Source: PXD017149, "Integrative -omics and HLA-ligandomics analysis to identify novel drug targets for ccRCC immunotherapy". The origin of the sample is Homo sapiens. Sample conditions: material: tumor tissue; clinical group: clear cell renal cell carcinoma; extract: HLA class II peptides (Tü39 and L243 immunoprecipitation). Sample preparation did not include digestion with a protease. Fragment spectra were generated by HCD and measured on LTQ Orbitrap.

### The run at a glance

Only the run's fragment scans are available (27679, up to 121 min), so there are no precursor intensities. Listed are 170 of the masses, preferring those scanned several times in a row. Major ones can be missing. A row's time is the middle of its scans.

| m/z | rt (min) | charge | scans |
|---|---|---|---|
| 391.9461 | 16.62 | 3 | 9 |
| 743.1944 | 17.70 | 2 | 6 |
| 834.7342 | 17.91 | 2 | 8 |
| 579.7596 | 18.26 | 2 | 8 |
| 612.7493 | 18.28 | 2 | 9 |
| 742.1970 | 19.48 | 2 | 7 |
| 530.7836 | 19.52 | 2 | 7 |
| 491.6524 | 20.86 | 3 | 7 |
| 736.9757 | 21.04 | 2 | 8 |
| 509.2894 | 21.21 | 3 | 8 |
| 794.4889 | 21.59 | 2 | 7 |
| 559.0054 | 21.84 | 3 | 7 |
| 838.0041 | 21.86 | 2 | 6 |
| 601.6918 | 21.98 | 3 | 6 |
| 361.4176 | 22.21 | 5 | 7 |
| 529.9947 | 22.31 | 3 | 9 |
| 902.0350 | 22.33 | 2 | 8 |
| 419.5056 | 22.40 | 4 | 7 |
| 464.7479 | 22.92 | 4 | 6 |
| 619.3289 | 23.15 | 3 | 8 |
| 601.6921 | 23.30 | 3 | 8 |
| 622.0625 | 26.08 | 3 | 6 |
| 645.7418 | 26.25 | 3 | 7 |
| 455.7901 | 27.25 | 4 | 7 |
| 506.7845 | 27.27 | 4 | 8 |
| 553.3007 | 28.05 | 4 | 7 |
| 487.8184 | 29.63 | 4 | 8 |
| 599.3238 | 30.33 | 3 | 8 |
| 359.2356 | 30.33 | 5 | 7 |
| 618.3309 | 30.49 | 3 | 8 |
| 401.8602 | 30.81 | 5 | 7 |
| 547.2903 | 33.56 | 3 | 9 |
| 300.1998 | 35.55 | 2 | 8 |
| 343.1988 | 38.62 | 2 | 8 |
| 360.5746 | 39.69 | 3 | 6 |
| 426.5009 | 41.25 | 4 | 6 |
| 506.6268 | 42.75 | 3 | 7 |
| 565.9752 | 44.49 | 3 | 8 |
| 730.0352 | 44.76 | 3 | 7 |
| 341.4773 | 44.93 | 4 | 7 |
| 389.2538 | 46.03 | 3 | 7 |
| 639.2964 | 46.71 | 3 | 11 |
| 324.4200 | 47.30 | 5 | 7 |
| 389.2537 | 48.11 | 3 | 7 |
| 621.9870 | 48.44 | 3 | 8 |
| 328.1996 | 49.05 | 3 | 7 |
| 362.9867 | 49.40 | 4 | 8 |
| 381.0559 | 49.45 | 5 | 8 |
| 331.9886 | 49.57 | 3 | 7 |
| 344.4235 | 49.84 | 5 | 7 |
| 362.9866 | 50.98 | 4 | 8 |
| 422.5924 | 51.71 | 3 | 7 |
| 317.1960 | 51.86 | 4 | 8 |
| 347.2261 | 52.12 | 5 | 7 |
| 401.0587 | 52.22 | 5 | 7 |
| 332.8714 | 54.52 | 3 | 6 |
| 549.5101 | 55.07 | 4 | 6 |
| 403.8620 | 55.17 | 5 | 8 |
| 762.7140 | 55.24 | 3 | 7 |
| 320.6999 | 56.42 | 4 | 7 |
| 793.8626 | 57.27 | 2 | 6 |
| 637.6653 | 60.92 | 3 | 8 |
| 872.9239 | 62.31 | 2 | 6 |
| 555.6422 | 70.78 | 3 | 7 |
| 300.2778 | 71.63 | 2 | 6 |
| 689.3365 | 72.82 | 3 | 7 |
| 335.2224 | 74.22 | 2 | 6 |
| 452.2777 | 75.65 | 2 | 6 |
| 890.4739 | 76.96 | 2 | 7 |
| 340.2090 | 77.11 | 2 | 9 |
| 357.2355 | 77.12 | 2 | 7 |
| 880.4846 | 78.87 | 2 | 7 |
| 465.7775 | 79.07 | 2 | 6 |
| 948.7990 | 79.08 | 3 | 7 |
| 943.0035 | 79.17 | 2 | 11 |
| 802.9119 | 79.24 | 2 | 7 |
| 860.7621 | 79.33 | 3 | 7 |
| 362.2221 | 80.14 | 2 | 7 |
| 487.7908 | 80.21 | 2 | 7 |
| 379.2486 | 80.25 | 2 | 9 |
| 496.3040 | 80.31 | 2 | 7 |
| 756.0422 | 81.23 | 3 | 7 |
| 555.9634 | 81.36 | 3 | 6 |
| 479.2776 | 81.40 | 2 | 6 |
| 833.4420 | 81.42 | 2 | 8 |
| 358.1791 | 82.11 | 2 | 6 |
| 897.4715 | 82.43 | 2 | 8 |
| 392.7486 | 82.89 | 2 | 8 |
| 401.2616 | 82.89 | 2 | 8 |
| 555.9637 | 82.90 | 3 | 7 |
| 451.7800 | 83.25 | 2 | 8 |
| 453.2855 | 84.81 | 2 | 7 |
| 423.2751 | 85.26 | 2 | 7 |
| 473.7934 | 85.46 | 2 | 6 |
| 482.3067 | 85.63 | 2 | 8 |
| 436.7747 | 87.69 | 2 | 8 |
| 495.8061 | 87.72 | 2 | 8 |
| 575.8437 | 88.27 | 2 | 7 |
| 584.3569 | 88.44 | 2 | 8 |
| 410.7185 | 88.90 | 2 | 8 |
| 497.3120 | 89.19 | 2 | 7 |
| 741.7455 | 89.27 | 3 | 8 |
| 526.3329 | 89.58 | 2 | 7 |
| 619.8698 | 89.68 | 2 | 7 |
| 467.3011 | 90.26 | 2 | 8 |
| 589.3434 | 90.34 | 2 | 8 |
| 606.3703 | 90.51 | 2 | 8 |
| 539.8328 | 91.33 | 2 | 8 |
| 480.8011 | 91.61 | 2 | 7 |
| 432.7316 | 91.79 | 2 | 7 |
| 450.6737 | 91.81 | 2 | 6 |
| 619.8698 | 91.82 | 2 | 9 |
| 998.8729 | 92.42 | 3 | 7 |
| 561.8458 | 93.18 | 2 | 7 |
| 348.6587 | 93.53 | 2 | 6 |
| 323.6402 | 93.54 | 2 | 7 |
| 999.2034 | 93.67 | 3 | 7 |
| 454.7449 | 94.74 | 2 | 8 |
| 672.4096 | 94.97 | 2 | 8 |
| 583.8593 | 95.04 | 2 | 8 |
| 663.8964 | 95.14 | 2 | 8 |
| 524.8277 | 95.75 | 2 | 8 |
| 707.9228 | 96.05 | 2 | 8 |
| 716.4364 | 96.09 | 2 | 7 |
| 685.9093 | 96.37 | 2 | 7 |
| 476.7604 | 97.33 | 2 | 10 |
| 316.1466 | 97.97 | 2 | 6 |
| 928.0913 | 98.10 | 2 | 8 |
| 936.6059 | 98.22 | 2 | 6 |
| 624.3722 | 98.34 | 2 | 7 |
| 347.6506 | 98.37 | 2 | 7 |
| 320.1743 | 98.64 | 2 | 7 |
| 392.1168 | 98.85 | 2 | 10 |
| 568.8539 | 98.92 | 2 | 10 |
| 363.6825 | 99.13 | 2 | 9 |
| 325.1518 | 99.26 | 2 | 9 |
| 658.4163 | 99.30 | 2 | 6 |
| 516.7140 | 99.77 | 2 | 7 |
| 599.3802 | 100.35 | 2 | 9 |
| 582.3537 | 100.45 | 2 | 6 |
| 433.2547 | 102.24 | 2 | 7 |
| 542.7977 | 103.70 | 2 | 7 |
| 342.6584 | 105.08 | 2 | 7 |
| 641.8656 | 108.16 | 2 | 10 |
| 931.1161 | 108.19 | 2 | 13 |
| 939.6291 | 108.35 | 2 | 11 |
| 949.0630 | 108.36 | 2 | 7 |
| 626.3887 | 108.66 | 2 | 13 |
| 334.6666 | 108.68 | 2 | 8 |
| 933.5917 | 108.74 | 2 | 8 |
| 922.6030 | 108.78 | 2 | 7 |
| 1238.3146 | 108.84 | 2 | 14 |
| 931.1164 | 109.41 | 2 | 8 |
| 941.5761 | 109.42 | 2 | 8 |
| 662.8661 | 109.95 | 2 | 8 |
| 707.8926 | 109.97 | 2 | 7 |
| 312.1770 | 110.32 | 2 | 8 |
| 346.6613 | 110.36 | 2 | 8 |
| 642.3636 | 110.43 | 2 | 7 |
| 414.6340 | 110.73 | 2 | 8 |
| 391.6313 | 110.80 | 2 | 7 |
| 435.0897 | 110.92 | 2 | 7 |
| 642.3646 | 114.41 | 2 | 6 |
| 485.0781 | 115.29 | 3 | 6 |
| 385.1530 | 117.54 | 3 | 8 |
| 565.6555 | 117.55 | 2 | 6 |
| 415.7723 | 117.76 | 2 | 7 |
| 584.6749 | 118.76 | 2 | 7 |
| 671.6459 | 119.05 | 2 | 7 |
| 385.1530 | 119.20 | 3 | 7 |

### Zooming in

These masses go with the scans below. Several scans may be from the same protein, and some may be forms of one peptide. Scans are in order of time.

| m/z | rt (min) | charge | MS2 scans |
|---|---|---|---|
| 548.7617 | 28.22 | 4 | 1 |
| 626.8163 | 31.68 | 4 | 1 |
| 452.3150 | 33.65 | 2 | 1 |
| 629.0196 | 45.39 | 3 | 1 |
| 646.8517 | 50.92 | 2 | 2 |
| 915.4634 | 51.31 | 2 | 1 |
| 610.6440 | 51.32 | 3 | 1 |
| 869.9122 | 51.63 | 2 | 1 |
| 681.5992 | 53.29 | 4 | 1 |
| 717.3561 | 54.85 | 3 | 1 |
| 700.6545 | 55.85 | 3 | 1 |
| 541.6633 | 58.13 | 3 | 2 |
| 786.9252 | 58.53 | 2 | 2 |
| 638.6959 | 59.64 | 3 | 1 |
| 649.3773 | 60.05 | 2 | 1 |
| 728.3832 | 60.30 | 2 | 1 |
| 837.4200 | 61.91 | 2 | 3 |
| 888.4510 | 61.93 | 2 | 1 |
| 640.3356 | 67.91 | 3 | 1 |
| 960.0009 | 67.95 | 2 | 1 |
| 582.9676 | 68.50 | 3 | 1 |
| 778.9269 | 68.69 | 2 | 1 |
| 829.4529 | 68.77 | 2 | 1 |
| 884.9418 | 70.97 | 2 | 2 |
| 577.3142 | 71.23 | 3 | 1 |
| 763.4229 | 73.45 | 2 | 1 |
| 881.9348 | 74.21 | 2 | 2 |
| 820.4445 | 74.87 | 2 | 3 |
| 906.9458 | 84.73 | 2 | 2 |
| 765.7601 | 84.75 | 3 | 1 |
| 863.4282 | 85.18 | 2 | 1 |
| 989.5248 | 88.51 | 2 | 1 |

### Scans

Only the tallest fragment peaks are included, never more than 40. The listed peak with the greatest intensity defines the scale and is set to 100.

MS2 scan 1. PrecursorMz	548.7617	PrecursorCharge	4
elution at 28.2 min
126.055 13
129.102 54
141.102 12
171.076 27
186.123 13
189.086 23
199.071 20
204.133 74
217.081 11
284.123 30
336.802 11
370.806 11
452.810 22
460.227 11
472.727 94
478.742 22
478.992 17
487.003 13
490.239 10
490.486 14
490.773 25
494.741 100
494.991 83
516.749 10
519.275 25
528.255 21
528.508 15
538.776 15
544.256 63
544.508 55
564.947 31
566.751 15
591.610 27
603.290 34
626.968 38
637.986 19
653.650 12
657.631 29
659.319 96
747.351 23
Interpretation: ESPADAKDAARDM[+15.9949]NGKSLDGK
Probability correct: 90%
Fragment annotation:
| m/z | ion |
|---|---|
| 204.133 | y2 |
| 519.275 | y5 |
| 460.227 | y13+++ |
| 747.351 | y14++ |
| 564.947 | y16+++ |
| 603.290 | y17+++ |
| 626.968 | y18+++ |
| 659.319 | y19+++ |
| 494.741 | y19++++ |
| 217.081 | b2 |
| 129.102 | y1-H2O |
| 186.123 | y2-H2O |
| 199.071 | b2-H2O |
| 189.086 | a2 |
| 544.256 | precursor-H2O++++ |
| 544.508 | precursor-NH3++++ |
| 284.123 | internal PAD |
| 494.991 | y19++++ isotope |

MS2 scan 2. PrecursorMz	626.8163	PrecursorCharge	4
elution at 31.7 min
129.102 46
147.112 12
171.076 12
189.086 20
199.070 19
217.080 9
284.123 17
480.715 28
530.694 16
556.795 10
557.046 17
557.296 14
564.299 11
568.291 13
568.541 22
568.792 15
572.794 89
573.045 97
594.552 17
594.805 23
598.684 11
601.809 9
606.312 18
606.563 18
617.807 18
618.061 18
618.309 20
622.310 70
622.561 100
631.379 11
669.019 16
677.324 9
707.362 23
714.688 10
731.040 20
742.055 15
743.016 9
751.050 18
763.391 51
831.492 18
Relative to scan 1, the neutral mass is about 312.22 Da heavier. Shared peaks include that scan's b2. Moved by the same mass, divided by the ion's charge: scan 1's y5 to 831.492 (y8 here), y13+++ to 564.299 (y16+++ here), y16+++ to 669.019 (y19+++ here), y17+++ to 707.362 (y20+++ here), y18+++ to 731.040 (y21+++ here).
Interpretation: ESPADAKDAARDM[+15.9949]NGKSLDGKAIK
Probability correct: 90%
Fragment annotation:
| m/z | ion |
|---|---|
| 147.112 | y1 |
| 631.379 | y6 |
| 831.492 | y8 |
| 564.299 | y16+++ |
| 669.019 | y19+++ |
| 707.362 | y20+++ |
| 731.040 | y21+++ |
| 763.391 | y22+++ |
| 572.794 | y22++++ |
| 594.552 | y23++++ |
| 217.080 | b2 |
| 129.102 | y1-H2O |
| 199.070 | b2-H2O |
| 189.086 | a2 |
| 622.310 | precursor-H2O++++ |
| 622.561 | precursor-NH3++++ |
| 284.123 | internal PAD |
| 573.045 | y22++++ isotope |
| 594.805 | y23++++ isotope |

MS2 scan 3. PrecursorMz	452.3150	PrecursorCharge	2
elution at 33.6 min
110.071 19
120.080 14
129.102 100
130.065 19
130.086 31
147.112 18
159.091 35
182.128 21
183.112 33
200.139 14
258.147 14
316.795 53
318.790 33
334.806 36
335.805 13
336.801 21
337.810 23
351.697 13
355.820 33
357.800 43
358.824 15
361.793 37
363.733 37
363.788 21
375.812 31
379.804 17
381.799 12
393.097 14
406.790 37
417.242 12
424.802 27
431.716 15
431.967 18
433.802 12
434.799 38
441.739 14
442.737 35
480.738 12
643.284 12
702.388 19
Interpretation: no reliable match

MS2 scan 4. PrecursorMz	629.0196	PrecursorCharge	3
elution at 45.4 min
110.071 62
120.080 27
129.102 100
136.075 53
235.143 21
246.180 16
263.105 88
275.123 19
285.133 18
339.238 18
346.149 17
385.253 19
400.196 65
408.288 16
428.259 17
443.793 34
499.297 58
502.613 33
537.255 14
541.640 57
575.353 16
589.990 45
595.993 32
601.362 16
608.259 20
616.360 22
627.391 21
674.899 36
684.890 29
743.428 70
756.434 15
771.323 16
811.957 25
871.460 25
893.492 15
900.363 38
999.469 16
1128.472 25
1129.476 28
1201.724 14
Interpretation: VYHHFISDGVRKSLKV
Probability correct: 90%
Fragment annotation:
| m/z | ion |
|---|---|
| 246.180 | y2 |
| 443.793 | y8++ |
| 1201.724 | y11 |
| 601.362 | y11++ |
| 674.899 | y12++ |
| 743.428 | y13++ |
| 811.957 | y14++ |
| 541.640 | y14+++ |
| 893.492 | y15++ |
| 595.993 | y15+++ |
| 400.196 | b3 |
| 537.255 | b4 |
| 999.469 | b8 |
| 235.143 | a2 |
| 110.071 | immonium H |
| 120.080 | immonium F |
| 136.075 | immonium Y |
Apparently also in the isolation window: RGQYCYELDEKAVRPG/3 at m/z 628.64, with y4 428.259, y5 499.297, b5 608.259, y6 627.391, y7 756.434, b6 771.323, y8 871.460, b7 900.363, b9 1128.472

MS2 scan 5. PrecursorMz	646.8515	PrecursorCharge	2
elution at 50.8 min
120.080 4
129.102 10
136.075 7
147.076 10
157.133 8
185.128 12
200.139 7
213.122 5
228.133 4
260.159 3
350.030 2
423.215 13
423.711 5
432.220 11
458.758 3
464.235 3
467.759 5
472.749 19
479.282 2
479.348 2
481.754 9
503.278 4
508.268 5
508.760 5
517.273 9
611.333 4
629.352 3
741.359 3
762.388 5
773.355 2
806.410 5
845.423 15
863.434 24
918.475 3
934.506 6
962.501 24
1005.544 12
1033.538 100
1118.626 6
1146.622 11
Interpretation: NLQRSYTVAIAG
Probability correct: 99%
Fragment annotation:
| m/z | ion |
|---|---|
| 147.076 | y2 |
| 260.159 | y3 |
| 228.133 | b2 |
| 762.388 | b6 |
| 863.434 | b7 |
| 432.220 | b7++ |
| 962.501 | b8 |
| 481.754 | b8++ |
| 1033.538 | b9 |
| 517.273 | b9++ |
| 1146.622 | b10 |
| 845.423 | b7-H2O |
| 423.215 | b7-H2O++ |
| 423.711 | b7-NH3++ |
| 472.749 | b8-H2O++ |
| 508.268 | b9-H2O++ |
| 508.760 | b9-NH3++ |
| 200.139 | a2 |
| 934.506 | a8 |
| 1005.544 | a9 |
| 1118.626 | a10 |
| 157.133 | internal AI-CO |
| 185.128 | internal AI |
| 136.075 | immonium Y |

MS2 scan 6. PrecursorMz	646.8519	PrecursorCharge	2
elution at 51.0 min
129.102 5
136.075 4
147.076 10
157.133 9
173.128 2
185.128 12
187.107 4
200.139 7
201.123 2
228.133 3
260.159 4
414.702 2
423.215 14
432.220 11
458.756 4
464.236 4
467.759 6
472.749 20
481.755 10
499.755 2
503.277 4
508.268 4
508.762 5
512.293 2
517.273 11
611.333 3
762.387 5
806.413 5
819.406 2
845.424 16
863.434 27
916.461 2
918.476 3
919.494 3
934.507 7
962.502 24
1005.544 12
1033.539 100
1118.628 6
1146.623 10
Same precursor as scan 5 and at about the same time. Recurring here: that scan's b7++, b8, b8++, b9, b9++, b10, y2 and y3.
Interpretation: NLQRSYTVAIAG
Probability correct: 99%
Fragment annotation:
| m/z | ion |
|---|---|
| 147.076 | y2 |
| 260.159 | y3 |
| 228.133 | b2 |
| 512.293 | b4 |
| 762.387 | b6 |
| 863.434 | b7 |
| 432.220 | b7++ |
| 962.502 | b8 |
| 481.755 | b8++ |
| 1033.539 | b9 |
| 517.273 | b9++ |
| 1146.623 | b10 |
| 919.494 | y9-H2O |
| 845.424 | b7-H2O |
| 423.215 | b7-H2O++ |
| 472.749 | b8-H2O++ |
| 508.268 | b9-H2O++ |
| 508.762 | b9-NH3++ |
| 200.139 | a2 |
| 934.507 | a8 |
| 1005.544 | a9 |
| 1118.628 | a10 |
| 157.133 | internal AI-CO |
| 173.128 | internal TV-CO |
| 185.128 | internal AI |
| 201.123 | internal TV |
| 136.075 | immonium Y |

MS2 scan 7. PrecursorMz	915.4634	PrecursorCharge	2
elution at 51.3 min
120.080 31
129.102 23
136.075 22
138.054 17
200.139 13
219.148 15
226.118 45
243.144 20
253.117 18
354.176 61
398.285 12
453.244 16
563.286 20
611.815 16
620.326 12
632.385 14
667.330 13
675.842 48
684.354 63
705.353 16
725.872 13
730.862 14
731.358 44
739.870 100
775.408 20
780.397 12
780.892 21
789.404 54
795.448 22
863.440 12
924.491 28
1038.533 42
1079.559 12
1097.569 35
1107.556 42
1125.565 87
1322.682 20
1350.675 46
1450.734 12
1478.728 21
Interpretation: KIRAYYENSPQQVFS
Probability correct: 99%
Fragment annotation:
| m/z | ion |
|---|---|
| 253.117 | y2 |
| 705.353 | y6 |
| 398.285 | b3 |
| 632.385 | b5 |
| 795.448 | b6 |
| 924.491 | b7 |
| 1038.533 | b8 |
| 1125.565 | b9 |
| 563.286 | b9++ |
| 611.815 | b10++ |
| 1350.675 | b11 |
| 675.842 | b11++ |
| 1478.728 | b12 |
| 739.870 | b12++ |
| 789.404 | b13++ |
| 1107.556 | b9-H2O |
| 667.330 | b11-NH3++ |
| 730.862 | b12-H2O++ |
| 731.358 | b12-NH3++ |
| 780.397 | b13-H2O++ |
| 780.892 | b13-NH3++ |
| 1097.569 | a9 |
| 1322.682 | a11 |
| 1450.734 | a12 |
| 226.118 | internal PQ |
| 354.176 | internal PQQ |
| 453.244 | internal PQQV |
| 120.080 | immonium F |
| 136.075 | immonium Y |

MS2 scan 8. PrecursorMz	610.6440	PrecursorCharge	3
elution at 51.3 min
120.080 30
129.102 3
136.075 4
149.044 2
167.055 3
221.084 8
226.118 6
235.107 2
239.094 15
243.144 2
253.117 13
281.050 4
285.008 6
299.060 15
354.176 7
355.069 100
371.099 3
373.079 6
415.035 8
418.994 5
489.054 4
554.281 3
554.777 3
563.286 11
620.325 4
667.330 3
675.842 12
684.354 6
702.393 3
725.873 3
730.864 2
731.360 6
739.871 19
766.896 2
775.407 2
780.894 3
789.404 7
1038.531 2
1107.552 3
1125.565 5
The same neutral mass as scan 7, at another charge and at about the same time. The peaks in common include that scan's b8, b9, b9++, b11++, b12++, b13++ and y2.
Interpretation: KIRAYYENSPQQVFS
Probability correct: 90%
Fragment annotation:
| m/z | ion |
|---|---|
| 253.117 | y2 |
| 1038.531 | b8 |
| 1125.565 | b9 |
| 563.286 | b9++ |
| 675.842 | b11++ |
| 739.871 | b12++ |
| 789.404 | b13++ |
| 235.107 | y2-H2O |
| 1107.552 | b9-H2O |
| 554.281 | b9-H2O++ |
| 554.777 | b9-NH3++ |
| 667.330 | b11-NH3++ |
| 730.864 | b12-H2O++ |
| 731.360 | b12-NH3++ |
| 780.894 | b13-NH3++ |
| 354.176 | internal PQQ |
| 120.080 | immonium F |
| 136.075 | immonium Y |

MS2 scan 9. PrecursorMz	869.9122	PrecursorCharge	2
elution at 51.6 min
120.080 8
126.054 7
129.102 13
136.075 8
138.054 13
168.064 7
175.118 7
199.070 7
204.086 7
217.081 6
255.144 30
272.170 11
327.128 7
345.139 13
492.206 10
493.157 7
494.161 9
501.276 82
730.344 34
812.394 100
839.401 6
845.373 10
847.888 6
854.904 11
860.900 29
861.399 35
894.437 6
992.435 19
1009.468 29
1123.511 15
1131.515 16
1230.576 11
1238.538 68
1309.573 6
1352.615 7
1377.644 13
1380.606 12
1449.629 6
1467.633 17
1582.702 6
Interpretation: DTQFVRFDNDAASPR
Probability correct: 99%
Fragment annotation:
| m/z | ion |
|---|---|
| 175.118 | y1 |
| 272.170 | y2 |
| 501.276 | y5 |
| 730.344 | y7 |
| 845.373 | y8 |
| 992.435 | y9 |
| 812.394 | y14++ |
| 217.081 | b2 |
| 345.139 | b3 |
| 492.206 | b4 |
| 894.437 | b7 |
| 1009.468 | b8 |
| 1123.511 | b9 |
| 1238.538 | b10 |
| 1309.573 | b11 |
| 1380.606 | b12 |
| 1467.633 | b13 |
| 255.144 | y2-NH3 |
| 1131.515 | y10-NH3 |
| 1230.576 | y11-NH3 |
| 1377.644 | y12-NH3 |
| 199.070 | b2-H2O |
| 327.128 | b3-H2O |
| 1449.629 | b13-H2O |
| 1352.615 | a12 |
| 860.900 | precursor-H2O++ |
| 861.399 | precursor-NH3++ |
| 120.080 | immonium F |

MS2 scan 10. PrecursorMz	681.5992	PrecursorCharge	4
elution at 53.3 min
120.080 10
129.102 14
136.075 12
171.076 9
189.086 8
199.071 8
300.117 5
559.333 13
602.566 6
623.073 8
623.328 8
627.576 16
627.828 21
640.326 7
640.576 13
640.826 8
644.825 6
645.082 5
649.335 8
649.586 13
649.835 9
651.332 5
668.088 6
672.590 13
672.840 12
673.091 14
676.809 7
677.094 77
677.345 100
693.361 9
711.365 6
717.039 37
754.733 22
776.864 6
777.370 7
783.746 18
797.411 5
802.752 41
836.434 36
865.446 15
Interpretation: ESTGSIAKRLQSIGTENTEENRRF
Probability correct: 90%
Fragment annotation:
| m/z | ion |
|---|---|
| 676.809 | y11++ |
| 776.864 | y13++ |
| 693.361 | y17+++ |
| 717.039 | y18+++ |
| 754.733 | y19+++ |
| 783.746 | y20+++ |
| 802.752 | y21+++ |
| 836.434 | y22+++ |
| 627.576 | y22++++ |
| 865.446 | y23+++ |
| 649.335 | y23++++ |
| 199.071 | b2-H2O |
| 300.117 | b3-H2O |
| 189.086 | a2 |
| 677.094 | precursor-H2O++++ |
| 677.345 | precursor-NH3++++ |
| 120.080 | immonium F |
| 627.828 | y22++++ isotope |
| 649.586 | y23++++ isotope |
| 649.835 | y23++++ 2nd isotope |
| 777.370 | y13++ isotope |

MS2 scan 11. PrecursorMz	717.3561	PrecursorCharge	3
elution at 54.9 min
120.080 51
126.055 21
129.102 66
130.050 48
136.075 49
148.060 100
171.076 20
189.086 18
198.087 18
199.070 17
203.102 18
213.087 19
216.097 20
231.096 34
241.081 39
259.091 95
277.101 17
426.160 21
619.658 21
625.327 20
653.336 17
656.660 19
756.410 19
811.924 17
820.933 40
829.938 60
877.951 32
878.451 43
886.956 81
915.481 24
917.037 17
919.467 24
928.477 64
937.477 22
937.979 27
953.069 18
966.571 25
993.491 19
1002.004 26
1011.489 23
Interpretation: ESTGSIAKRLQSIGTENTEE
Probability correct: 60%
Also possible: anything else (40%)
Fragment annotation:
| m/z | ion |
|---|---|
| 148.060 | y1 |
| 277.101 | y2 |
| 829.938 | b16++ |
| 886.956 | b17++ |
| 937.477 | b18++ |
| 1002.004 | b19++ |
| 130.050 | y1-H2O |
| 259.091 | y2-H2O |
| 199.070 | b2-H2O |
| 756.410 | b15-H2O++ |
| 820.933 | b16-H2O++ |
| 877.951 | b17-H2O++ |
| 878.451 | b17-NH3++ |
| 928.477 | b18-H2O++ |
| 993.491 | b19-NH3++ |
| 189.086 | a2 |
| 198.087 | internal QS-H2O |
| 203.102 | internal TE-CO |
| 213.087 | internal TE-H2O |
| 216.097 | internal QS |
| 231.096 | internal TE |
| 937.979 | b18++ isotope |

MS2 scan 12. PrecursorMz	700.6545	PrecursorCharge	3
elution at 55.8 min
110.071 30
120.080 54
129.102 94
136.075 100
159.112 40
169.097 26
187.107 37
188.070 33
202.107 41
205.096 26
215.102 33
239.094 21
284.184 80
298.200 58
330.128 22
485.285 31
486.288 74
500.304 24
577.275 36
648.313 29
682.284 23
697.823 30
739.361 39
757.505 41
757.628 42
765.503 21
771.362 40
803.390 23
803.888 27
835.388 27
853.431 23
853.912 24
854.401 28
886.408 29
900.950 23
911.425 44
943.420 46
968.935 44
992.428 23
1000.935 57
Interpretation: VDDTQFVRFDNDAASPRM[+15.9949]
Probability correct: 99%
Fragment annotation:
| m/z | ion |
|---|---|
| 577.275 | y5 |
| 648.313 | y6 |
| 697.823 | y12++ |
| 771.362 | y13++ |
| 835.388 | y14++ |
| 943.420 | y16++ |
| 1000.935 | y17++ |
| 215.102 | b2 |
| 330.128 | b3 |
| 739.361 | y13-CH4SO++ |
| 803.390 | y14-CH4SO++ |
| 911.425 | y16-CH4SO++ |
| 968.935 | y17-CH4SO++ |
| 187.107 | a2 |
| 120.080 | immonium F |
| 803.888 | y14-CH4SO++ isotope |

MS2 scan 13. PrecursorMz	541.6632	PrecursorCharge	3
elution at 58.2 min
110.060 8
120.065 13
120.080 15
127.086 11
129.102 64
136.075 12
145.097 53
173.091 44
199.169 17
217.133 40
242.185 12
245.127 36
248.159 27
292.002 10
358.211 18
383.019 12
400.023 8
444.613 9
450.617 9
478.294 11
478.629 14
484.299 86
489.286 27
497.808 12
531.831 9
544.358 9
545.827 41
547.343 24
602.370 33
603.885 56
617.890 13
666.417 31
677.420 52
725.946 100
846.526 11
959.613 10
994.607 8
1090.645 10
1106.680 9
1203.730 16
Interpretation: ATPFLVVRHQLLKT
Probability correct: 99%
Fragment annotation:
| m/z | ion |
|---|---|
| 120.065 | y1 |
| 248.159 | y2 |
| 994.607 | y8 |
| 497.808 | y8++ |
| 547.343 | y9++ |
| 603.885 | y10++ |
| 677.420 | y11++ |
| 725.946 | y12++ |
| 484.299 | y12+++ |
| 173.091 | b2 |
| 145.097 | a2 |
| 217.133 | internal PF-CO |
| 242.185 | internal LK |
| 245.127 | internal PF |
| 358.211 | internal PFL |
| 120.080 | immonium F |

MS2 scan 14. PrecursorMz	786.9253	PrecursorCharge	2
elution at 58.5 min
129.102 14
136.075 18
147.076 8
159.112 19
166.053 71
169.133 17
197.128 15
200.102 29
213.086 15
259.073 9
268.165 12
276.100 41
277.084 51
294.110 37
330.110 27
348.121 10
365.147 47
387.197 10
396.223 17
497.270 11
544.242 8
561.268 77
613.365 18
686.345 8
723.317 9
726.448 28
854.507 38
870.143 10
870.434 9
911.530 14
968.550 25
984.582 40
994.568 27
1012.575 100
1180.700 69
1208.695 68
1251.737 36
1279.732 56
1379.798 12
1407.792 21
Interpretation: ETRILLQGTPVAQM[+15.9949]
Probability correct: 99%
Fragment annotation:
| m/z | ion |
|---|---|
| 166.053 | y1 |
| 294.110 | y2 |
| 365.147 | y3 |
| 561.268 | y5 |
| 387.197 | b3 |
| 613.365 | b5 |
| 726.448 | b6 |
| 854.507 | b7 |
| 911.530 | b8 |
| 1012.575 | b9 |
| 1208.695 | b11 |
| 1279.732 | b12 |
| 1407.792 | b13 |
| 276.100 | y2-H2O |
| 277.084 | y2-NH3 |
| 348.121 | y3-NH3 |
| 497.270 | y5-CH4SO |
| 544.242 | y5-NH3 |
| 213.086 | b2-H2O |
| 994.568 | b9-H2O |
| 984.582 | a9 |
| 1180.700 | a11 |
| 1251.737 | a12 |
| 1379.798 | a13 |
| 169.133 | internal PV-CO |
| 197.128 | internal PV |
| 200.102 | internal AQ |
| 268.165 | internal PVA |
| 396.223 | internal PVAQ |

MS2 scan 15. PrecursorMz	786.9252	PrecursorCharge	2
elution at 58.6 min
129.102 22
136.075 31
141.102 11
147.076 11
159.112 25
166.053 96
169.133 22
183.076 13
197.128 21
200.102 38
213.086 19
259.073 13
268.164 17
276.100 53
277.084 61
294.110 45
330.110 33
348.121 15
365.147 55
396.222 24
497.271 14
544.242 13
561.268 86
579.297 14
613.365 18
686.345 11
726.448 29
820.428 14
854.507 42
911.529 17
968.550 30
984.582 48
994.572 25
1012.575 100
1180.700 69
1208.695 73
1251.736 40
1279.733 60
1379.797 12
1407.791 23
Same precursor as scan 14 and at about the same time. Shared peaks include scan 14's b9, b11, b12, b13, y1, y2, y3 and y5.
Interpretation: ETRILLQGTPVAQM[+15.9949]
Probability correct: 99%
Fragment annotation:
| m/z | ion |
|---|---|
| 166.053 | y1 |
| 294.110 | y2 |
| 365.147 | y3 |
| 561.268 | y5 |
| 613.365 | b5 |
| 726.448 | b6 |
| 854.507 | b7 |
| 911.529 | b8 |
| 1012.575 | b9 |
| 1208.695 | b11 |
| 1279.733 | b12 |
| 1407.791 | b13 |
| 276.100 | y2-H2O |
| 277.084 | y2-NH3 |
| 348.121 | y3-NH3 |
| 497.271 | y5-CH4SO |
| 544.242 | y5-NH3 |
| 213.086 | b2-H2O |
| 994.572 | b9-H2O |
| 984.582 | a9 |
| 1180.700 | a11 |
| 1251.736 | a12 |
| 1379.797 | a13 |
| 169.133 | internal PV-CO |
| 197.128 | internal PV |
| 200.102 | internal AQ |
| 268.164 | internal PVA |
| 396.222 | internal PVAQ |

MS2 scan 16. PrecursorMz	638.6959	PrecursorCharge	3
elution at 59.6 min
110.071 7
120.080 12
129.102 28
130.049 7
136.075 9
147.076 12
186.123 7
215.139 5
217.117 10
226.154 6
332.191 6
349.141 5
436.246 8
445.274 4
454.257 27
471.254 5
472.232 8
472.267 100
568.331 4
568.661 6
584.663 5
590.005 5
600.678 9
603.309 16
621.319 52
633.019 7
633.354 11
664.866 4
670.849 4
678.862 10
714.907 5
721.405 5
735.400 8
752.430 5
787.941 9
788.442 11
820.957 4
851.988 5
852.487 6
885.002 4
Interpretation: NPKATLRYFQHLLGKQ
Probability correct: 90%
Fragment annotation:
| m/z | ion |
|---|---|
| 147.076 | y1 |
| 332.191 | y3 |
| 445.274 | y4 |
| 787.941 | y13++ |
| 851.988 | y14++ |
| 568.331 | y14+++ |
| 600.678 | y15+++ |
| 678.862 | b11++ |
| 735.400 | b12++ |
| 130.049 | y1-NH3 |
| 633.019 | precursor-NH3+++ |
| 110.071 | immonium H |
| 120.080 | immonium F |
| 136.075 | immonium Y |
| 568.661 | y14+++ isotope |
| 633.354 | precursor-NH3+++ isotope |
| 788.442 | y13++ isotope |
| 852.487 | y14++ isotope |

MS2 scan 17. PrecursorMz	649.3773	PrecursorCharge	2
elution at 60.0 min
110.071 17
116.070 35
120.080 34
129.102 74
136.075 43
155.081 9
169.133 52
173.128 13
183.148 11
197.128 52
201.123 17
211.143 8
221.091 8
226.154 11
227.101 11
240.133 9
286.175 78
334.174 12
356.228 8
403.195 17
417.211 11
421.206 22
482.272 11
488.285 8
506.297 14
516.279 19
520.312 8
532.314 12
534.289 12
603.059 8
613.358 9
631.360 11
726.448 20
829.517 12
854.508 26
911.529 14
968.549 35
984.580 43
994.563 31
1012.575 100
Against scan 15, the neutral mass is about 275.10 Da lighter. Shared peaks include scan 15's b5, b6, b7, b8 and b9. Moved by the same mass: scan 15's y5 to 286.175 (y3 here).
Interpretation: ETRILLQGTPVA
Probability correct: 90%
Fragment annotation:
| m/z | ion |
|---|---|
| 286.175 | y3 |
| 613.358 | b5 |
| 726.448 | b6 |
| 854.508 | b7 |
| 911.529 | b8 |
| 1012.575 | b9 |
| 482.272 | b4-H2O |
| 994.563 | b9-H2O |
| 984.580 | a9 |

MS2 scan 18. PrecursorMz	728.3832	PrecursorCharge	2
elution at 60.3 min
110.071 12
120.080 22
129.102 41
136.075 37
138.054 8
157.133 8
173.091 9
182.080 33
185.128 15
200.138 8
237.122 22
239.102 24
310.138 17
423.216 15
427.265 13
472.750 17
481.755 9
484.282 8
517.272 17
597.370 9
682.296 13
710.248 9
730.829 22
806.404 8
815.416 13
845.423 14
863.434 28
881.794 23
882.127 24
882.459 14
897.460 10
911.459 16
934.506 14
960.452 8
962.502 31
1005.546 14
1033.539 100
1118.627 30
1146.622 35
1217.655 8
Compared with scan 6, this peptide measures about 163.06 Da heavier. Recurring here: that scan's b7, b8, b8++, b9, b9++ and b10. Moved by the same mass: scan 6's y2 to 310.138 (y3 here).
Interpretation: NLQRSYTVAIAGY
Probability correct: 99%
Fragment annotation:
| m/z | ion |
|---|---|
| 182.080 | y1 |
| 239.102 | y2 |
| 310.138 | y3 |
| 863.434 | b7 |
| 962.502 | b8 |
| 481.755 | b8++ |
| 1033.539 | b9 |
| 517.272 | b9++ |
| 1146.622 | b10 |
| 1217.655 | b11 |
| 845.423 | b7-H2O |
| 472.750 | b8-H2O++ |
| 200.138 | a2 |
| 934.506 | a8 |
| 1005.546 | a9 |
| 1118.627 | a10 |
| 157.133 | internal AI-CO |
| 185.128 | internal AI |
| 136.075 | immonium Y |

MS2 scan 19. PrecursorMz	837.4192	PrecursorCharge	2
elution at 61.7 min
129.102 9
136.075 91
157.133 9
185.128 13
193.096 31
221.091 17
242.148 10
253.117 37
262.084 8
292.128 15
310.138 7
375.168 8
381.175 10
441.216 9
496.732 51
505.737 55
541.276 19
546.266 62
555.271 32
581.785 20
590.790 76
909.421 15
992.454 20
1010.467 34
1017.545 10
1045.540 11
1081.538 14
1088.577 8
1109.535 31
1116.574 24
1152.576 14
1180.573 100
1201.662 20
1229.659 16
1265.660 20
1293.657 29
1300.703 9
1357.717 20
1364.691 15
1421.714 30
Relative to scan 18, the neutral mass is about 218.07 Da heavier. Moved by the same mass, divided by the ion's charge: that scan's b8 to 1180.573 (b10 here), b8++ to 590.790 (b10++ here), b10 to 1364.691 (b12 here).
Interpretation: M[+15.9949]NLQRSYTVAIAGYA
Probability correct: 99%
Fragment annotation:
| m/z | ion |
|---|---|
| 253.117 | y2 |
| 310.138 | y3 |
| 381.175 | y4 |
| 262.084 | b2 |
| 375.168 | b3 |
| 909.421 | b7 |
| 1010.467 | b8 |
| 505.737 | b8++ |
| 1109.535 | b9 |
| 555.271 | b9++ |
| 1180.573 | b10 |
| 590.790 | b10++ |
| 1293.657 | b11 |
| 1364.691 | b12 |
| 1421.714 | b13 |
| 292.128 | y3-H2O |
| 992.454 | b8-H2O |
| 496.732 | b8-H2O++ |
| 1045.540 | b9-CH4SO |
| 546.266 | b9-H2O++ |
| 1116.574 | b10-CH4SO |
| 581.785 | b10-H2O++ |
| 1229.659 | b11-CH4SO |
| 1300.703 | b12-CH4SO |
| 1357.717 | b13-CH4SO |
| 1081.538 | a9 |
| 1152.576 | a10 |
| 1265.660 | a11 |
| 157.133 | internal AI-CO |
| 185.128 | internal AI |
| 193.096 | internal GY-CO |
| 221.091 | internal GY |
| 242.148 | internal LQ |
| 136.075 | immonium Y |

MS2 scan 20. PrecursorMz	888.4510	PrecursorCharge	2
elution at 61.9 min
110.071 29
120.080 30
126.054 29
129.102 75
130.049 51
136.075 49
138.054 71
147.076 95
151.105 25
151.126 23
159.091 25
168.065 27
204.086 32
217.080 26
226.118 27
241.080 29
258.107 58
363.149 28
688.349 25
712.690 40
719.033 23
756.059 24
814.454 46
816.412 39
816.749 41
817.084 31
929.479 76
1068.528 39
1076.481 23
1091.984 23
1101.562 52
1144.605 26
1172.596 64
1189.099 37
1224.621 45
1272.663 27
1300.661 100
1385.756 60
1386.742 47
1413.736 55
Interpretation: LRSWTAVDTAAQISEQ
Probability correct: 90%
Fragment annotation:
| m/z | ion |
|---|---|
| 147.076 | y1 |
| 363.149 | y3 |
| 814.454 | b7 |
| 929.479 | b8 |
| 1101.562 | b10 |
| 1172.596 | b11 |
| 1300.661 | b12 |
| 1413.736 | b13 |
| 130.049 | y1-NH3 |
| 258.107 | y2-H2O |
| 1144.605 | a11 |
| 1272.663 | a12 |
| 1385.756 | a13 |
| 159.091 | immonium W |

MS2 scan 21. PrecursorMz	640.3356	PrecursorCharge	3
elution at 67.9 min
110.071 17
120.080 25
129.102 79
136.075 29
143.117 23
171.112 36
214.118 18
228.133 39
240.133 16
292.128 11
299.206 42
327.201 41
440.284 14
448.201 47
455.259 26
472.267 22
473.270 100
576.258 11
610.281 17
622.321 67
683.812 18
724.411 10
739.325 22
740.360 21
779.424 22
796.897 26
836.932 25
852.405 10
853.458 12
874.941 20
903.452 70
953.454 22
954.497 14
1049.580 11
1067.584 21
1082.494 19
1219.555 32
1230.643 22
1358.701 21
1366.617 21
Interpretation: IGGVILFHETLYQKADD
Probability correct: 99%
Fragment annotation:
| m/z | ion |
|---|---|
| 448.201 | y4 |
| 576.258 | y5 |
| 739.325 | y6 |
| 852.405 | y7 |
| 953.454 | y8 |
| 1082.494 | y9 |
| 1219.555 | y10 |
| 610.281 | y10++ |
| 1366.617 | y11 |
| 683.812 | y11++ |
| 740.360 | y12++ |
| 796.897 | y13++ |
| 874.941 | y15++ |
| 903.452 | y16++ |
| 171.112 | b2 |
| 228.133 | b3 |
| 327.201 | b4 |
| 440.284 | b5 |
| 1067.584 | b10 |
| 1049.580 | b10-H2O |
| 143.117 | a2 |
| 299.206 | a4 |
| 214.118 | internal GGV |
| 292.128 | internal YQ |
| 110.071 | immonium H |
| 120.080 | immonium F |
| 136.075 | immonium Y |

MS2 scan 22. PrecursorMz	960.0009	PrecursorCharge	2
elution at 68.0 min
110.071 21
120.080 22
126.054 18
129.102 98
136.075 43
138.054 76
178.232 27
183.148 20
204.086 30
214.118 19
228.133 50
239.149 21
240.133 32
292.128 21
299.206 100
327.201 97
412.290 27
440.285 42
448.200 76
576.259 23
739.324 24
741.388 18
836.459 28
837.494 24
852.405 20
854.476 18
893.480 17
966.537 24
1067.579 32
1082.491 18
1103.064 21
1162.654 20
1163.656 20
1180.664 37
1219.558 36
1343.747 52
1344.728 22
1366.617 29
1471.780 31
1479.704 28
Same neutral mass as scan 21, in a different charge state and at about the same time. Recurring here: scan 21's b10, y4, y5, y6, y7, y9, y10 and y11.
Interpretation: IGGVILFHETLYQKADD
Probability correct: 99%
Fragment annotation:
| m/z | ion |
|---|---|
| 448.200 | y4 |
| 576.259 | y5 |
| 739.324 | y6 |
| 852.405 | y7 |
| 1082.491 | y9 |
| 1219.558 | y10 |
| 1366.617 | y11 |
| 1479.704 | y12 |
| 228.133 | b3 |
| 327.201 | b4 |
| 440.285 | b5 |
| 837.494 | b8 |
| 966.537 | b9 |
| 1067.579 | b10 |
| 1180.664 | b11 |
| 1343.747 | b12 |
| 1471.780 | b13 |
| 893.480 | b16++ |
| 1162.654 | b11-H2O |
| 299.206 | a4 |
| 412.290 | a5 |
| 214.118 | internal GGV |
| 292.128 | internal YQ |
| 110.071 | immonium H |
| 120.080 | immonium F |
| 136.075 | immonium Y |
| 1163.656 | b11-H2O isotope |

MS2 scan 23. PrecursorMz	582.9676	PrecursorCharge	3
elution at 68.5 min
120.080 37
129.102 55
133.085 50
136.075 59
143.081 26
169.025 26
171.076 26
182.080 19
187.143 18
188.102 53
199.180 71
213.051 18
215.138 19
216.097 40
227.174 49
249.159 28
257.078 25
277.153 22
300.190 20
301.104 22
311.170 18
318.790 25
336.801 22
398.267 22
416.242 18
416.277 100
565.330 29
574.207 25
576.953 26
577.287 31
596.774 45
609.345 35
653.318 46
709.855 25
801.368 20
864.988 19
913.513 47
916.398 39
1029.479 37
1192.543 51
Interpretation: NTLIIYLDKVSHSED
Probability correct: 99%
Fragment annotation:
| m/z | ion |
|---|---|
| 574.207 | y5 |
| 801.368 | y7 |
| 916.398 | y8 |
| 1029.479 | y9 |
| 1192.543 | y10 |
| 596.774 | y10++ |
| 653.318 | y11++ |
| 709.855 | y12++ |
| 216.097 | b2 |
| 311.170 | b3-H2O |
| 188.102 | a2 |
| 577.287 | precursor-NH3+++ |
| 136.075 | immonium Y |

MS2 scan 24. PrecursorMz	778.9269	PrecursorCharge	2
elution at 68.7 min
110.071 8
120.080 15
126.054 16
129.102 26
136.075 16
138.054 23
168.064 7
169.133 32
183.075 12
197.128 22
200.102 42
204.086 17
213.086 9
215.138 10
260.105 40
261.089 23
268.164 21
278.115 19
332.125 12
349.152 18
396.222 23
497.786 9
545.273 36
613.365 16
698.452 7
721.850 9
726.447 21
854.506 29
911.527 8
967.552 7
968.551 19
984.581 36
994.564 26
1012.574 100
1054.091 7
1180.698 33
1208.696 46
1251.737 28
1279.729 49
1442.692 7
Against scan 15, this peptide measures about 16.00 Da lighter. The peaks in common include that scan's b5, b6, b7, b8, b9, b11 and b12. Shifted by that mass: that scan's y2 to 278.115, y3 to 349.152, y5 to 545.273.
Interpretation: ETRILLQGTPVAQM
Probability correct: 99%
Fragment annotation:
| m/z | ion |
|---|---|
| 278.115 | y2 |
| 349.152 | y3 |
| 545.273 | y5 |
| 613.365 | b5 |
| 726.447 | b6 |
| 854.506 | b7 |
| 911.527 | b8 |
| 1012.574 | b9 |
| 1208.696 | b11 |
| 1279.729 | b12 |
| 260.105 | y2-H2O |
| 261.089 | y2-NH3 |
| 332.125 | y3-NH3 |
| 213.086 | b2-H2O |
| 994.564 | b9-H2O |
| 497.786 | b9-H2O++ |
| 698.452 | a6 |
| 984.581 | a9 |
| 1180.698 | a11 |
| 1251.737 | a12 |
| 169.133 | internal PV-CO |
| 197.128 | internal PV |
| 200.102 | internal AQ |
| 268.164 | internal PVA |
| 396.222 | internal PVAQ |

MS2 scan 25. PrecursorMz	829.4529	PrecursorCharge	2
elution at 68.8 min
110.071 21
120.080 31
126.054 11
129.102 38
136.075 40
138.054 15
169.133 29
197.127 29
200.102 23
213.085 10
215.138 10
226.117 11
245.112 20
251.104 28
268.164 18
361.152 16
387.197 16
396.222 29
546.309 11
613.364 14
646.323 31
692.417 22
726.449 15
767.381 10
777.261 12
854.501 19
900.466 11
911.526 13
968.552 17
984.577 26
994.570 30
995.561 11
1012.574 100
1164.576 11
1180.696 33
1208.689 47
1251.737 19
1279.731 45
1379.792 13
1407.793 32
Relative to scan 24, the neutral mass is about 101.05 Da heavier. The peaks in common include scan 24's b5, b6, b7, b8, b9, b11 and b12. Shifted by that mass: that scan's y5 to 646.323 (y6 here).
Interpretation: ETRILLQGTPVAQMT
Probability correct: 99%
Fragment annotation:
| m/z | ion |
|---|---|
| 251.104 | y2 |
| 646.323 | y6 |
| 387.197 | b3 |
| 613.364 | b5 |
| 726.449 | b6 |
| 854.501 | b7 |
| 911.526 | b8 |
| 1012.574 | b9 |
| 1208.689 | b11 |
| 1279.731 | b12 |
| 1407.793 | b13 |
| 361.152 | y3-H2O |
| 213.085 | b2-H2O |
| 994.570 | b9-H2O |
| 546.309 | b10-H2O++ |
| 984.577 | a9 |
| 1180.696 | a11 |
| 1251.737 | a12 |
| 1379.792 | a13 |
| 169.133 | internal PV-CO |
| 197.127 | internal PV |
| 200.102 | internal AQ |
| 268.164 | internal PVA |
| 396.222 | internal PVAQ |

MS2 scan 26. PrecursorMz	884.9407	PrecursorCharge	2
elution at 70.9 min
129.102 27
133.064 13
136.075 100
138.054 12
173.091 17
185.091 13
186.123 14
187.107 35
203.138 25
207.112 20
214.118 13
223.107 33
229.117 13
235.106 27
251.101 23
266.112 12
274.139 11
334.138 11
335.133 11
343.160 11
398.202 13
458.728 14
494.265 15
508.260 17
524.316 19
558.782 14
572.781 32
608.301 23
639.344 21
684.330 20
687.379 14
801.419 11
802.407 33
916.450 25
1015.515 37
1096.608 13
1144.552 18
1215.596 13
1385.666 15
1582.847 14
Interpretation: DPGKQLYNVEATSYAL
Probability correct: 99%
Fragment annotation:
| m/z | ion |
|---|---|
| 203.138 | y2 |
| 398.202 | b4 |
| 639.344 | b6 |
| 802.407 | b7 |
| 916.450 | b8 |
| 458.728 | b8++ |
| 1015.515 | b9 |
| 508.260 | b9++ |
| 1144.552 | b10 |
| 572.781 | b10++ |
| 1215.596 | b11 |
| 608.301 | b11++ |
| 1385.666 | b13-H2O |
| 185.091 | a2 |
| 173.091 | internal AT |
| 186.123 | internal GK |
| 207.112 | internal YA-CO |
| 214.118 | internal NV |
| 223.107 | internal SY-CO |
| 229.117 | internal VE |
| 235.106 | internal YA |
| 251.101 | internal SY |
| 343.160 | internal NVE |
| 524.316 | internal PGKQL |
| 687.379 | internal PGKQLY |
| 136.075 | immonium Y |

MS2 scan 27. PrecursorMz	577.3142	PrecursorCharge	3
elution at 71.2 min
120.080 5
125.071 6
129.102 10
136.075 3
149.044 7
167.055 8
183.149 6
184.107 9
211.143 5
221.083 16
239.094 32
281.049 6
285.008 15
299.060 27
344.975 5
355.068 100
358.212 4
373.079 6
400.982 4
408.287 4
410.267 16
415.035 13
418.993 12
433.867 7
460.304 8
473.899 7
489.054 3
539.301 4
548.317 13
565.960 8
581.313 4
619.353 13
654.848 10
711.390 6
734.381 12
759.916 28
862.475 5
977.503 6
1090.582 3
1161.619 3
Interpretation: NPPLFALDKDAPLRY
Probability correct: 99%
Fragment annotation:
| m/z | ion |
|---|---|
| 548.317 | y4 |
| 619.353 | y5 |
| 734.381 | y6 |
| 862.475 | y7 |
| 977.503 | y8 |
| 1090.582 | y9 |
| 1161.619 | y10 |
| 581.313 | y10++ |
| 654.848 | y11++ |
| 711.390 | y12++ |
| 759.916 | y13++ |
| 539.301 | y14+++ |
| 184.107 | a2 |
| 358.212 | internal PLF |
| 120.080 | immonium F |
| 136.075 | immonium Y |

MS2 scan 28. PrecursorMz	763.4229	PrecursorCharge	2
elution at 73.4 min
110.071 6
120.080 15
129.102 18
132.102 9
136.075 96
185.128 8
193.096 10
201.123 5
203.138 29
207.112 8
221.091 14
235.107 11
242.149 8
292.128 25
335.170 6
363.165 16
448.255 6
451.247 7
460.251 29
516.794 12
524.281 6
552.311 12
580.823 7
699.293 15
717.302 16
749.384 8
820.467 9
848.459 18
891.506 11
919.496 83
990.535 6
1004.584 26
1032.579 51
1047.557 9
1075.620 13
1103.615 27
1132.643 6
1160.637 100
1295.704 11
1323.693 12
Interpretation: LQRSYTVAIAGYAL
Probability correct: 99%
Fragment annotation:
| m/z | ion |
|---|---|
| 132.102 | y1 |
| 203.138 | y2 |
| 242.149 | b2 |
| 749.384 | b6 |
| 848.459 | b7 |
| 919.496 | b8 |
| 460.251 | b8++ |
| 1032.579 | b9 |
| 516.794 | b9++ |
| 1103.615 | b10 |
| 552.311 | b10++ |
| 1160.637 | b11 |
| 580.823 | b11++ |
| 1323.693 | b12 |
| 185.128 | y2-H2O |
| 451.247 | b8-H2O++ |
| 820.467 | a7 |
| 891.506 | a8 |
| 1004.584 | a9 |
| 1075.620 | a10 |
| 1132.643 | a11 |
| 1295.704 | a12 |
| 193.096 | internal GY-CO |
| 201.123 | internal TV |
| 207.112 | internal YA-CO |
| 221.091 | internal GY |
| 235.107 | internal YA |
| 292.128 | internal AGY |
| 363.165 | internal AGYA |
| 136.075 | immonium Y |

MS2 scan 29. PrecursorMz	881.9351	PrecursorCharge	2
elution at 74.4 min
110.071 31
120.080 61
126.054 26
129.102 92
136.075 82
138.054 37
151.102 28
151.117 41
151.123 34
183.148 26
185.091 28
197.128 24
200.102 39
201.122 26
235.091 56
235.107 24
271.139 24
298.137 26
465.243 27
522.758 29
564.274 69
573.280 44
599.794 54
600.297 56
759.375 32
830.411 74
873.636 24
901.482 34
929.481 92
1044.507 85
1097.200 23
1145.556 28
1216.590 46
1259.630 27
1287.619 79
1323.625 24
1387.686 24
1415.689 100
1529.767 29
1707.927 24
Interpretation: DLRSWTAVDTAAQISE
Probability correct: 99%
Fragment annotation:
| m/z | ion |
|---|---|
| 235.091 | y2 |
| 759.375 | b6 |
| 830.411 | b7 |
| 929.481 | b8 |
| 465.243 | b8++ |
| 1044.507 | b9 |
| 522.758 | b9++ |
| 1145.556 | b10 |
| 573.280 | b10++ |
| 1216.590 | b11 |
| 1287.619 | b12 |
| 1415.689 | b13 |
| 600.297 | y6-H2O |
| 564.274 | b10-H2O++ |
| 599.794 | b11-H2O++ |
| 201.122 | a2 |
| 901.482 | a8 |
| 1259.630 | a12 |
| 1387.686 | a13 |
| 200.102 | internal AQ |
| 271.139 | internal AAQ |

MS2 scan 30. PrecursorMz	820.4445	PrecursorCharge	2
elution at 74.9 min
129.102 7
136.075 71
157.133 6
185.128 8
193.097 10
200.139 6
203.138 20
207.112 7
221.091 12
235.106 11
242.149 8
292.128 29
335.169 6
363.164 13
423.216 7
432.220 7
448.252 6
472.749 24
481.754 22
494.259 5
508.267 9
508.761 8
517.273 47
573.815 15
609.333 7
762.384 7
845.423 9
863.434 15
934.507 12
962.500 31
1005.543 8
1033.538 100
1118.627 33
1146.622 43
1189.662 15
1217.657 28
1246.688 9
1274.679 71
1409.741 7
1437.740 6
Against scan 28, the neutral mass is about 114.04 Da heavier. The peaks in common include scan 28's y2. Shifted by that mass, divided by the ion's charge: that scan's b6 to 863.434 (b7 here), b7 to 962.500 (b8 here), b8 to 1033.538 (b9 here), b8++ to 517.273 (b9++ here), b9 to 1146.622 (b10 here).
Interpretation: NLQRSYTVAIAGYAL
Probability correct: 99%
Fragment annotation:
| m/z | ion |
|---|---|
| 203.138 | y2 |
| 494.259 | y5 |
| 762.384 | b6 |
| 863.434 | b7 |
| 432.220 | b7++ |
| 962.500 | b8 |
| 481.754 | b8++ |
| 1033.538 | b9 |
| 517.273 | b9++ |
| 1146.622 | b10 |
| 573.815 | b10++ |
| 1217.657 | b11 |
| 609.333 | b11++ |
| 1274.679 | b12 |
| 1437.740 | b13 |
| 185.128 | y2-H2O |
| 845.423 | b7-H2O |
| 472.749 | b8-H2O++ |
| 508.267 | b9-H2O++ |
| 508.761 | b9-NH3++ |
| 200.139 | a2 |
| 934.507 | a8 |
| 1005.543 | a9 |
| 1118.627 | a10 |
| 1189.662 | a11 |
| 1246.688 | a12 |
| 1409.741 | a13 |
| 193.097 | internal GY-CO |
| 207.112 | internal YA-CO |
| 221.091 | internal GY |
| 235.106 | internal YA |
| 242.149 | internal LQ |
| 292.128 | internal AGY |
| 363.164 | internal AGYA |
| 136.075 | immonium Y |

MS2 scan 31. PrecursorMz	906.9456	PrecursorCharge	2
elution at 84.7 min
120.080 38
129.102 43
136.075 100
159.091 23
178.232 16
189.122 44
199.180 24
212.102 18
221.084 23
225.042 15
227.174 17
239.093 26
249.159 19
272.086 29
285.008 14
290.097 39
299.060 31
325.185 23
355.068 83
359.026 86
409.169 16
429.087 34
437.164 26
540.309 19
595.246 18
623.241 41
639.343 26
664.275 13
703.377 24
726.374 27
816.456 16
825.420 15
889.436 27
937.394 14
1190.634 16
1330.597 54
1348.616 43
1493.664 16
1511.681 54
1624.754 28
Interpretation: SSDFWGEKPNLSYIIG
Probability correct: 90%
Fragment annotation:
| m/z | ion |
|---|---|
| 189.122 | y2 |
| 1190.634 | y11 |
| 290.097 | b3 |
| 437.164 | b4 |
| 623.241 | b5 |
| 937.394 | b8 |
| 1348.616 | b12 |
| 1511.681 | b13 |
| 1624.754 | b14 |
| 272.086 | b3-H2O |
| 1330.597 | b12-H2O |
| 1493.664 | b13-H2O |
| 409.169 | a4 |
| 595.246 | a5 |
| 199.180 | internal II-CO |
| 212.102 | internal PN |
| 227.174 | internal II |
| 325.185 | internal PNL |
| 120.080 | immonium F |
| 136.075 | immonium Y |
| 159.091 | immonium W |

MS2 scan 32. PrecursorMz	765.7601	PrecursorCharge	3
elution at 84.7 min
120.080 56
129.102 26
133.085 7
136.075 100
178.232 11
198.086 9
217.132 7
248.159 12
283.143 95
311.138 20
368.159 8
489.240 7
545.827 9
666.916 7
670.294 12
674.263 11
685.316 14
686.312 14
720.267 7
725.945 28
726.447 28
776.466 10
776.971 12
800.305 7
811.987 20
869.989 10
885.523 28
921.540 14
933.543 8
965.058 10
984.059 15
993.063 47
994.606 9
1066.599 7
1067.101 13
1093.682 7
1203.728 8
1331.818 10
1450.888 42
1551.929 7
Relative to scan 13, this peptide measures about 672.29 Da heavier. Recurring here: scan 13's y2, y8 and y12++.
Interpretation: YFGSAFATPFLVVRHQLLKT
Probability correct: 99%
Fragment annotation:
| m/z | ion |
|---|---|
| 248.159 | y2 |
| 994.606 | y8 |
| 1093.682 | y9 |
| 1450.888 | y12 |
| 725.945 | y12++ |
| 1551.929 | y13 |
| 776.466 | y13++ |
| 811.987 | y14++ |
| 885.523 | y15++ |
| 993.063 | y18++ |
| 1066.599 | y19++ |
| 311.138 | b2 |
| 368.159 | b3 |
| 984.059 | y18-H2O++ |
| 283.143 | a2 |
| 120.080 | immonium F |
| 136.075 | immonium Y |
| 726.447 | y12++ isotope |
| 776.971 | y13++ isotope |
| 1067.101 | y19++ isotope |

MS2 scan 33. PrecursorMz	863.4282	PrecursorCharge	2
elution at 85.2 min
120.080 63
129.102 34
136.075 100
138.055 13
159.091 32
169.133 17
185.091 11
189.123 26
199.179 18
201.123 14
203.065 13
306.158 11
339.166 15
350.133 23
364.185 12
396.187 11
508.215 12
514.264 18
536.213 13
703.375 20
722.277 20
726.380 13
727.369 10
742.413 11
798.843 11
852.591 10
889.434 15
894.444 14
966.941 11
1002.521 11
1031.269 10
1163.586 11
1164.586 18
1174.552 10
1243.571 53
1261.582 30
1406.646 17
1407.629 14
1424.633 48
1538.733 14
Compared with scan 31, this peptide measures about 87.03 Da lighter. Shared peaks include scan 31's y2. Shifted by that mass: scan 31's b3 to 203.065 (b2 here), b4 to 350.133 (b3 here), b5 to 536.213 (b4 here), b12 to 1261.582 (b11 here), b13 to 1424.633 (b12 here).
Interpretation: SDFWGEKPNLSYIIG
Probability correct: 99%
Fragment annotation:
| m/z | ion |
|---|---|
| 189.123 | y2 |
| 203.065 | b2 |
| 350.133 | b3 |
| 536.213 | b4 |
| 722.277 | b6 |
| 1174.552 | b10 |
| 1261.582 | b11 |
| 1424.633 | b12 |
| 1243.571 | b11-H2O |
| 1406.646 | b12-H2O |
| 1407.629 | b12-NH3 |
| 508.215 | a4 |
| 201.123 | internal LS |
| 364.185 | internal LSY |
| 120.080 | immonium F |
| 136.075 | immonium Y |
| 159.091 | immonium W |

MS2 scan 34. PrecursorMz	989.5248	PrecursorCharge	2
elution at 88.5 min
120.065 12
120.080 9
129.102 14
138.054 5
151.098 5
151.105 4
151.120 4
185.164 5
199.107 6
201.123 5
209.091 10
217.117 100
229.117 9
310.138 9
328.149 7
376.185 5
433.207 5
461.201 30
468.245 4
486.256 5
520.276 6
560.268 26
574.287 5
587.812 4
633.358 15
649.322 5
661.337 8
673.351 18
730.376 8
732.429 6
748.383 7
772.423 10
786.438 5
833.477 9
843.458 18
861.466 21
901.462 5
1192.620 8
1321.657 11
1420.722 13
Interpretation: EVKEYVLPSFEVIVEPT
Probability correct: 99%
Fragment annotation:
| m/z | ion |
|---|---|
| 120.065 | y1 |
| 217.117 | y2 |
| 229.117 | b2 |
| 486.256 | b4 |
| 649.322 | b5 |
| 748.383 | b6 |
| 861.466 | b7 |
| 1192.620 | b10 |
| 1321.657 | b11 |
| 661.337 | b11++ |
| 1420.722 | b12 |
| 199.107 | y2-H2O |
| 328.149 | y3-H2O |
| 468.245 | b4-H2O |
| 730.376 | b6-H2O |
| 843.458 | b7-H2O |
| 587.812 | b10-H2O++ |
| 201.123 | a2 |
| 833.477 | a7 |
| 376.185 | internal FEV |
| 461.201 | internal PSFE |
| 520.276 | internal VKEY |
| 560.268 | internal PSFEV |
| 673.351 | internal PSFEVI |
| 120.080 | immonium F |

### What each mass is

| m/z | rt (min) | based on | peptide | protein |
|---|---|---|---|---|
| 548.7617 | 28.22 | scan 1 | ESPADAKDAARDM[+15.9949]NGKSLDGK | RBMX (or a close relative) |
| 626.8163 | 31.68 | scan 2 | ESPADAKDAARDM[+15.9949]NGKSLDGKAIK | RBMX (or a close relative) |
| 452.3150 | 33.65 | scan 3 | unknown | - |
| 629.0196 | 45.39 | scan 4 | VYHHFISDGVRKSLKV | C3 |
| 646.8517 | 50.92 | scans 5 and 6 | NLQRSYTVAIAG | C3 |
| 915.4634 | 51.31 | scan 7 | KIRAYYENSPQQVFS | C3 |
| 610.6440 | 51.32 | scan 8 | KIRAYYENSPQQVFS | C3 |
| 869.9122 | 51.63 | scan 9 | DTQFVRFDNDAASPR | HLA-E |
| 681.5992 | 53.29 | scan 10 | ESTGSIAKRLQSIGTENTEENRRF | ALDOA |
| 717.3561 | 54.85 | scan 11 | ESTGSIAKRLQSIGTENTEE (uncertain) | ALDOA, if the peptide is right |
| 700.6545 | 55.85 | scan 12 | VDDTQFVRFDNDAASPRM[+15.9949] | HLA-E |
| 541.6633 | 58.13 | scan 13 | ATPFLVVRHQLLKT | COX7C |
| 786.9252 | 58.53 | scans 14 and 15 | ETRILLQGTPVAQM[+15.9949] | C3 |
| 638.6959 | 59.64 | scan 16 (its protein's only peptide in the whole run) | NPKATLRYFQHLLGKQ | HYOU1 (rests on one peptide) |
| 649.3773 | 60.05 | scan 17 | ETRILLQGTPVA | C3 |
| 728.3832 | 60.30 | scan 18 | NLQRSYTVAIAGY | C3 |
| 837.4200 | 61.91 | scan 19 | M[+15.9949]NLQRSYTVAIAGYA | C3 |
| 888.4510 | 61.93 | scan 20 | LRSWTAVDTAAQISEQ | HLA-E |
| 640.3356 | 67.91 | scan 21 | IGGVILFHETLYQKADD | ALDOA |
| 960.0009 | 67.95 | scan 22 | IGGVILFHETLYQKADD | ALDOA |
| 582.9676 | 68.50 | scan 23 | NTLIIYLDKVSHSED | C3 |
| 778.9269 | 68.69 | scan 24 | ETRILLQGTPVAQM | C3 |
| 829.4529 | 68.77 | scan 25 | ETRILLQGTPVAQMT | C3 |
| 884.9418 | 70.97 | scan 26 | DPGKQLYNVEATSYAL | C3 |
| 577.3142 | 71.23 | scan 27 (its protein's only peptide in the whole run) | NPPLFALDKDAPLRY | CLSTN3 (rests on one peptide) |
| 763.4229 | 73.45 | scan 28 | LQRSYTVAIAGYAL | C3 |
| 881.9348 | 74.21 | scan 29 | DLRSWTAVDTAAQISE | HLA-E |
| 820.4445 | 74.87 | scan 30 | NLQRSYTVAIAGYAL | C3 |
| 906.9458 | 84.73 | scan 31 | SSDFWGEKPNLSYIIG | C3 |
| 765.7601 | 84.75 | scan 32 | YFGSAFATPFLVVRHQLLKT | COX7C |
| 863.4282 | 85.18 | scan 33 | SDFWGEKPNLSYIIG | C3 |
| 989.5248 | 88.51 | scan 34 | EVKEYVLPSFEVIVEPT | C3 |

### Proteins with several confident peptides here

- Scans 1 and 2: 2 peptides of RNA-binding motif protein, X chromosome (RBMX, P38159). These scans cover residues 57-80 of its 391 residues. Each could also come from a close relative.
- Scans 4, 5, 6, 7, 8, 14, 15, 17, 18, 19, 23, 24, 25, 26, 28, 30, 31, 33 and 34: 15 peptides of Complement C3 (C3, P01024). These scans cover residues 205-219, 223-239, 916-931, 977-991, 1181-1196, 1222-1237, 1442-1456 and 1608-1623 of its 1663 residues.
- Scans 9, 12, 20 and 29: 4 peptides of HLA class I histocompatibility antigen, alpha chain E (HLA-E, P13747). These scans cover residues 49-66 and 150-166 of its 358 residues.
- Scans 10, 21 and 22: 2 peptides of Fructose-bisphosphate aldolase A (ALDOA, P04075). These scans cover residues 35-58 and 74-90 of its 364 residues. Scan 11 may belong here too.
- Scans 13 and 32: 2 peptides of Cytochrome c oxidase subunit 7C, mitochondrial (COX7C, P15954). These scans cover residues 44-63 of its 63 residues.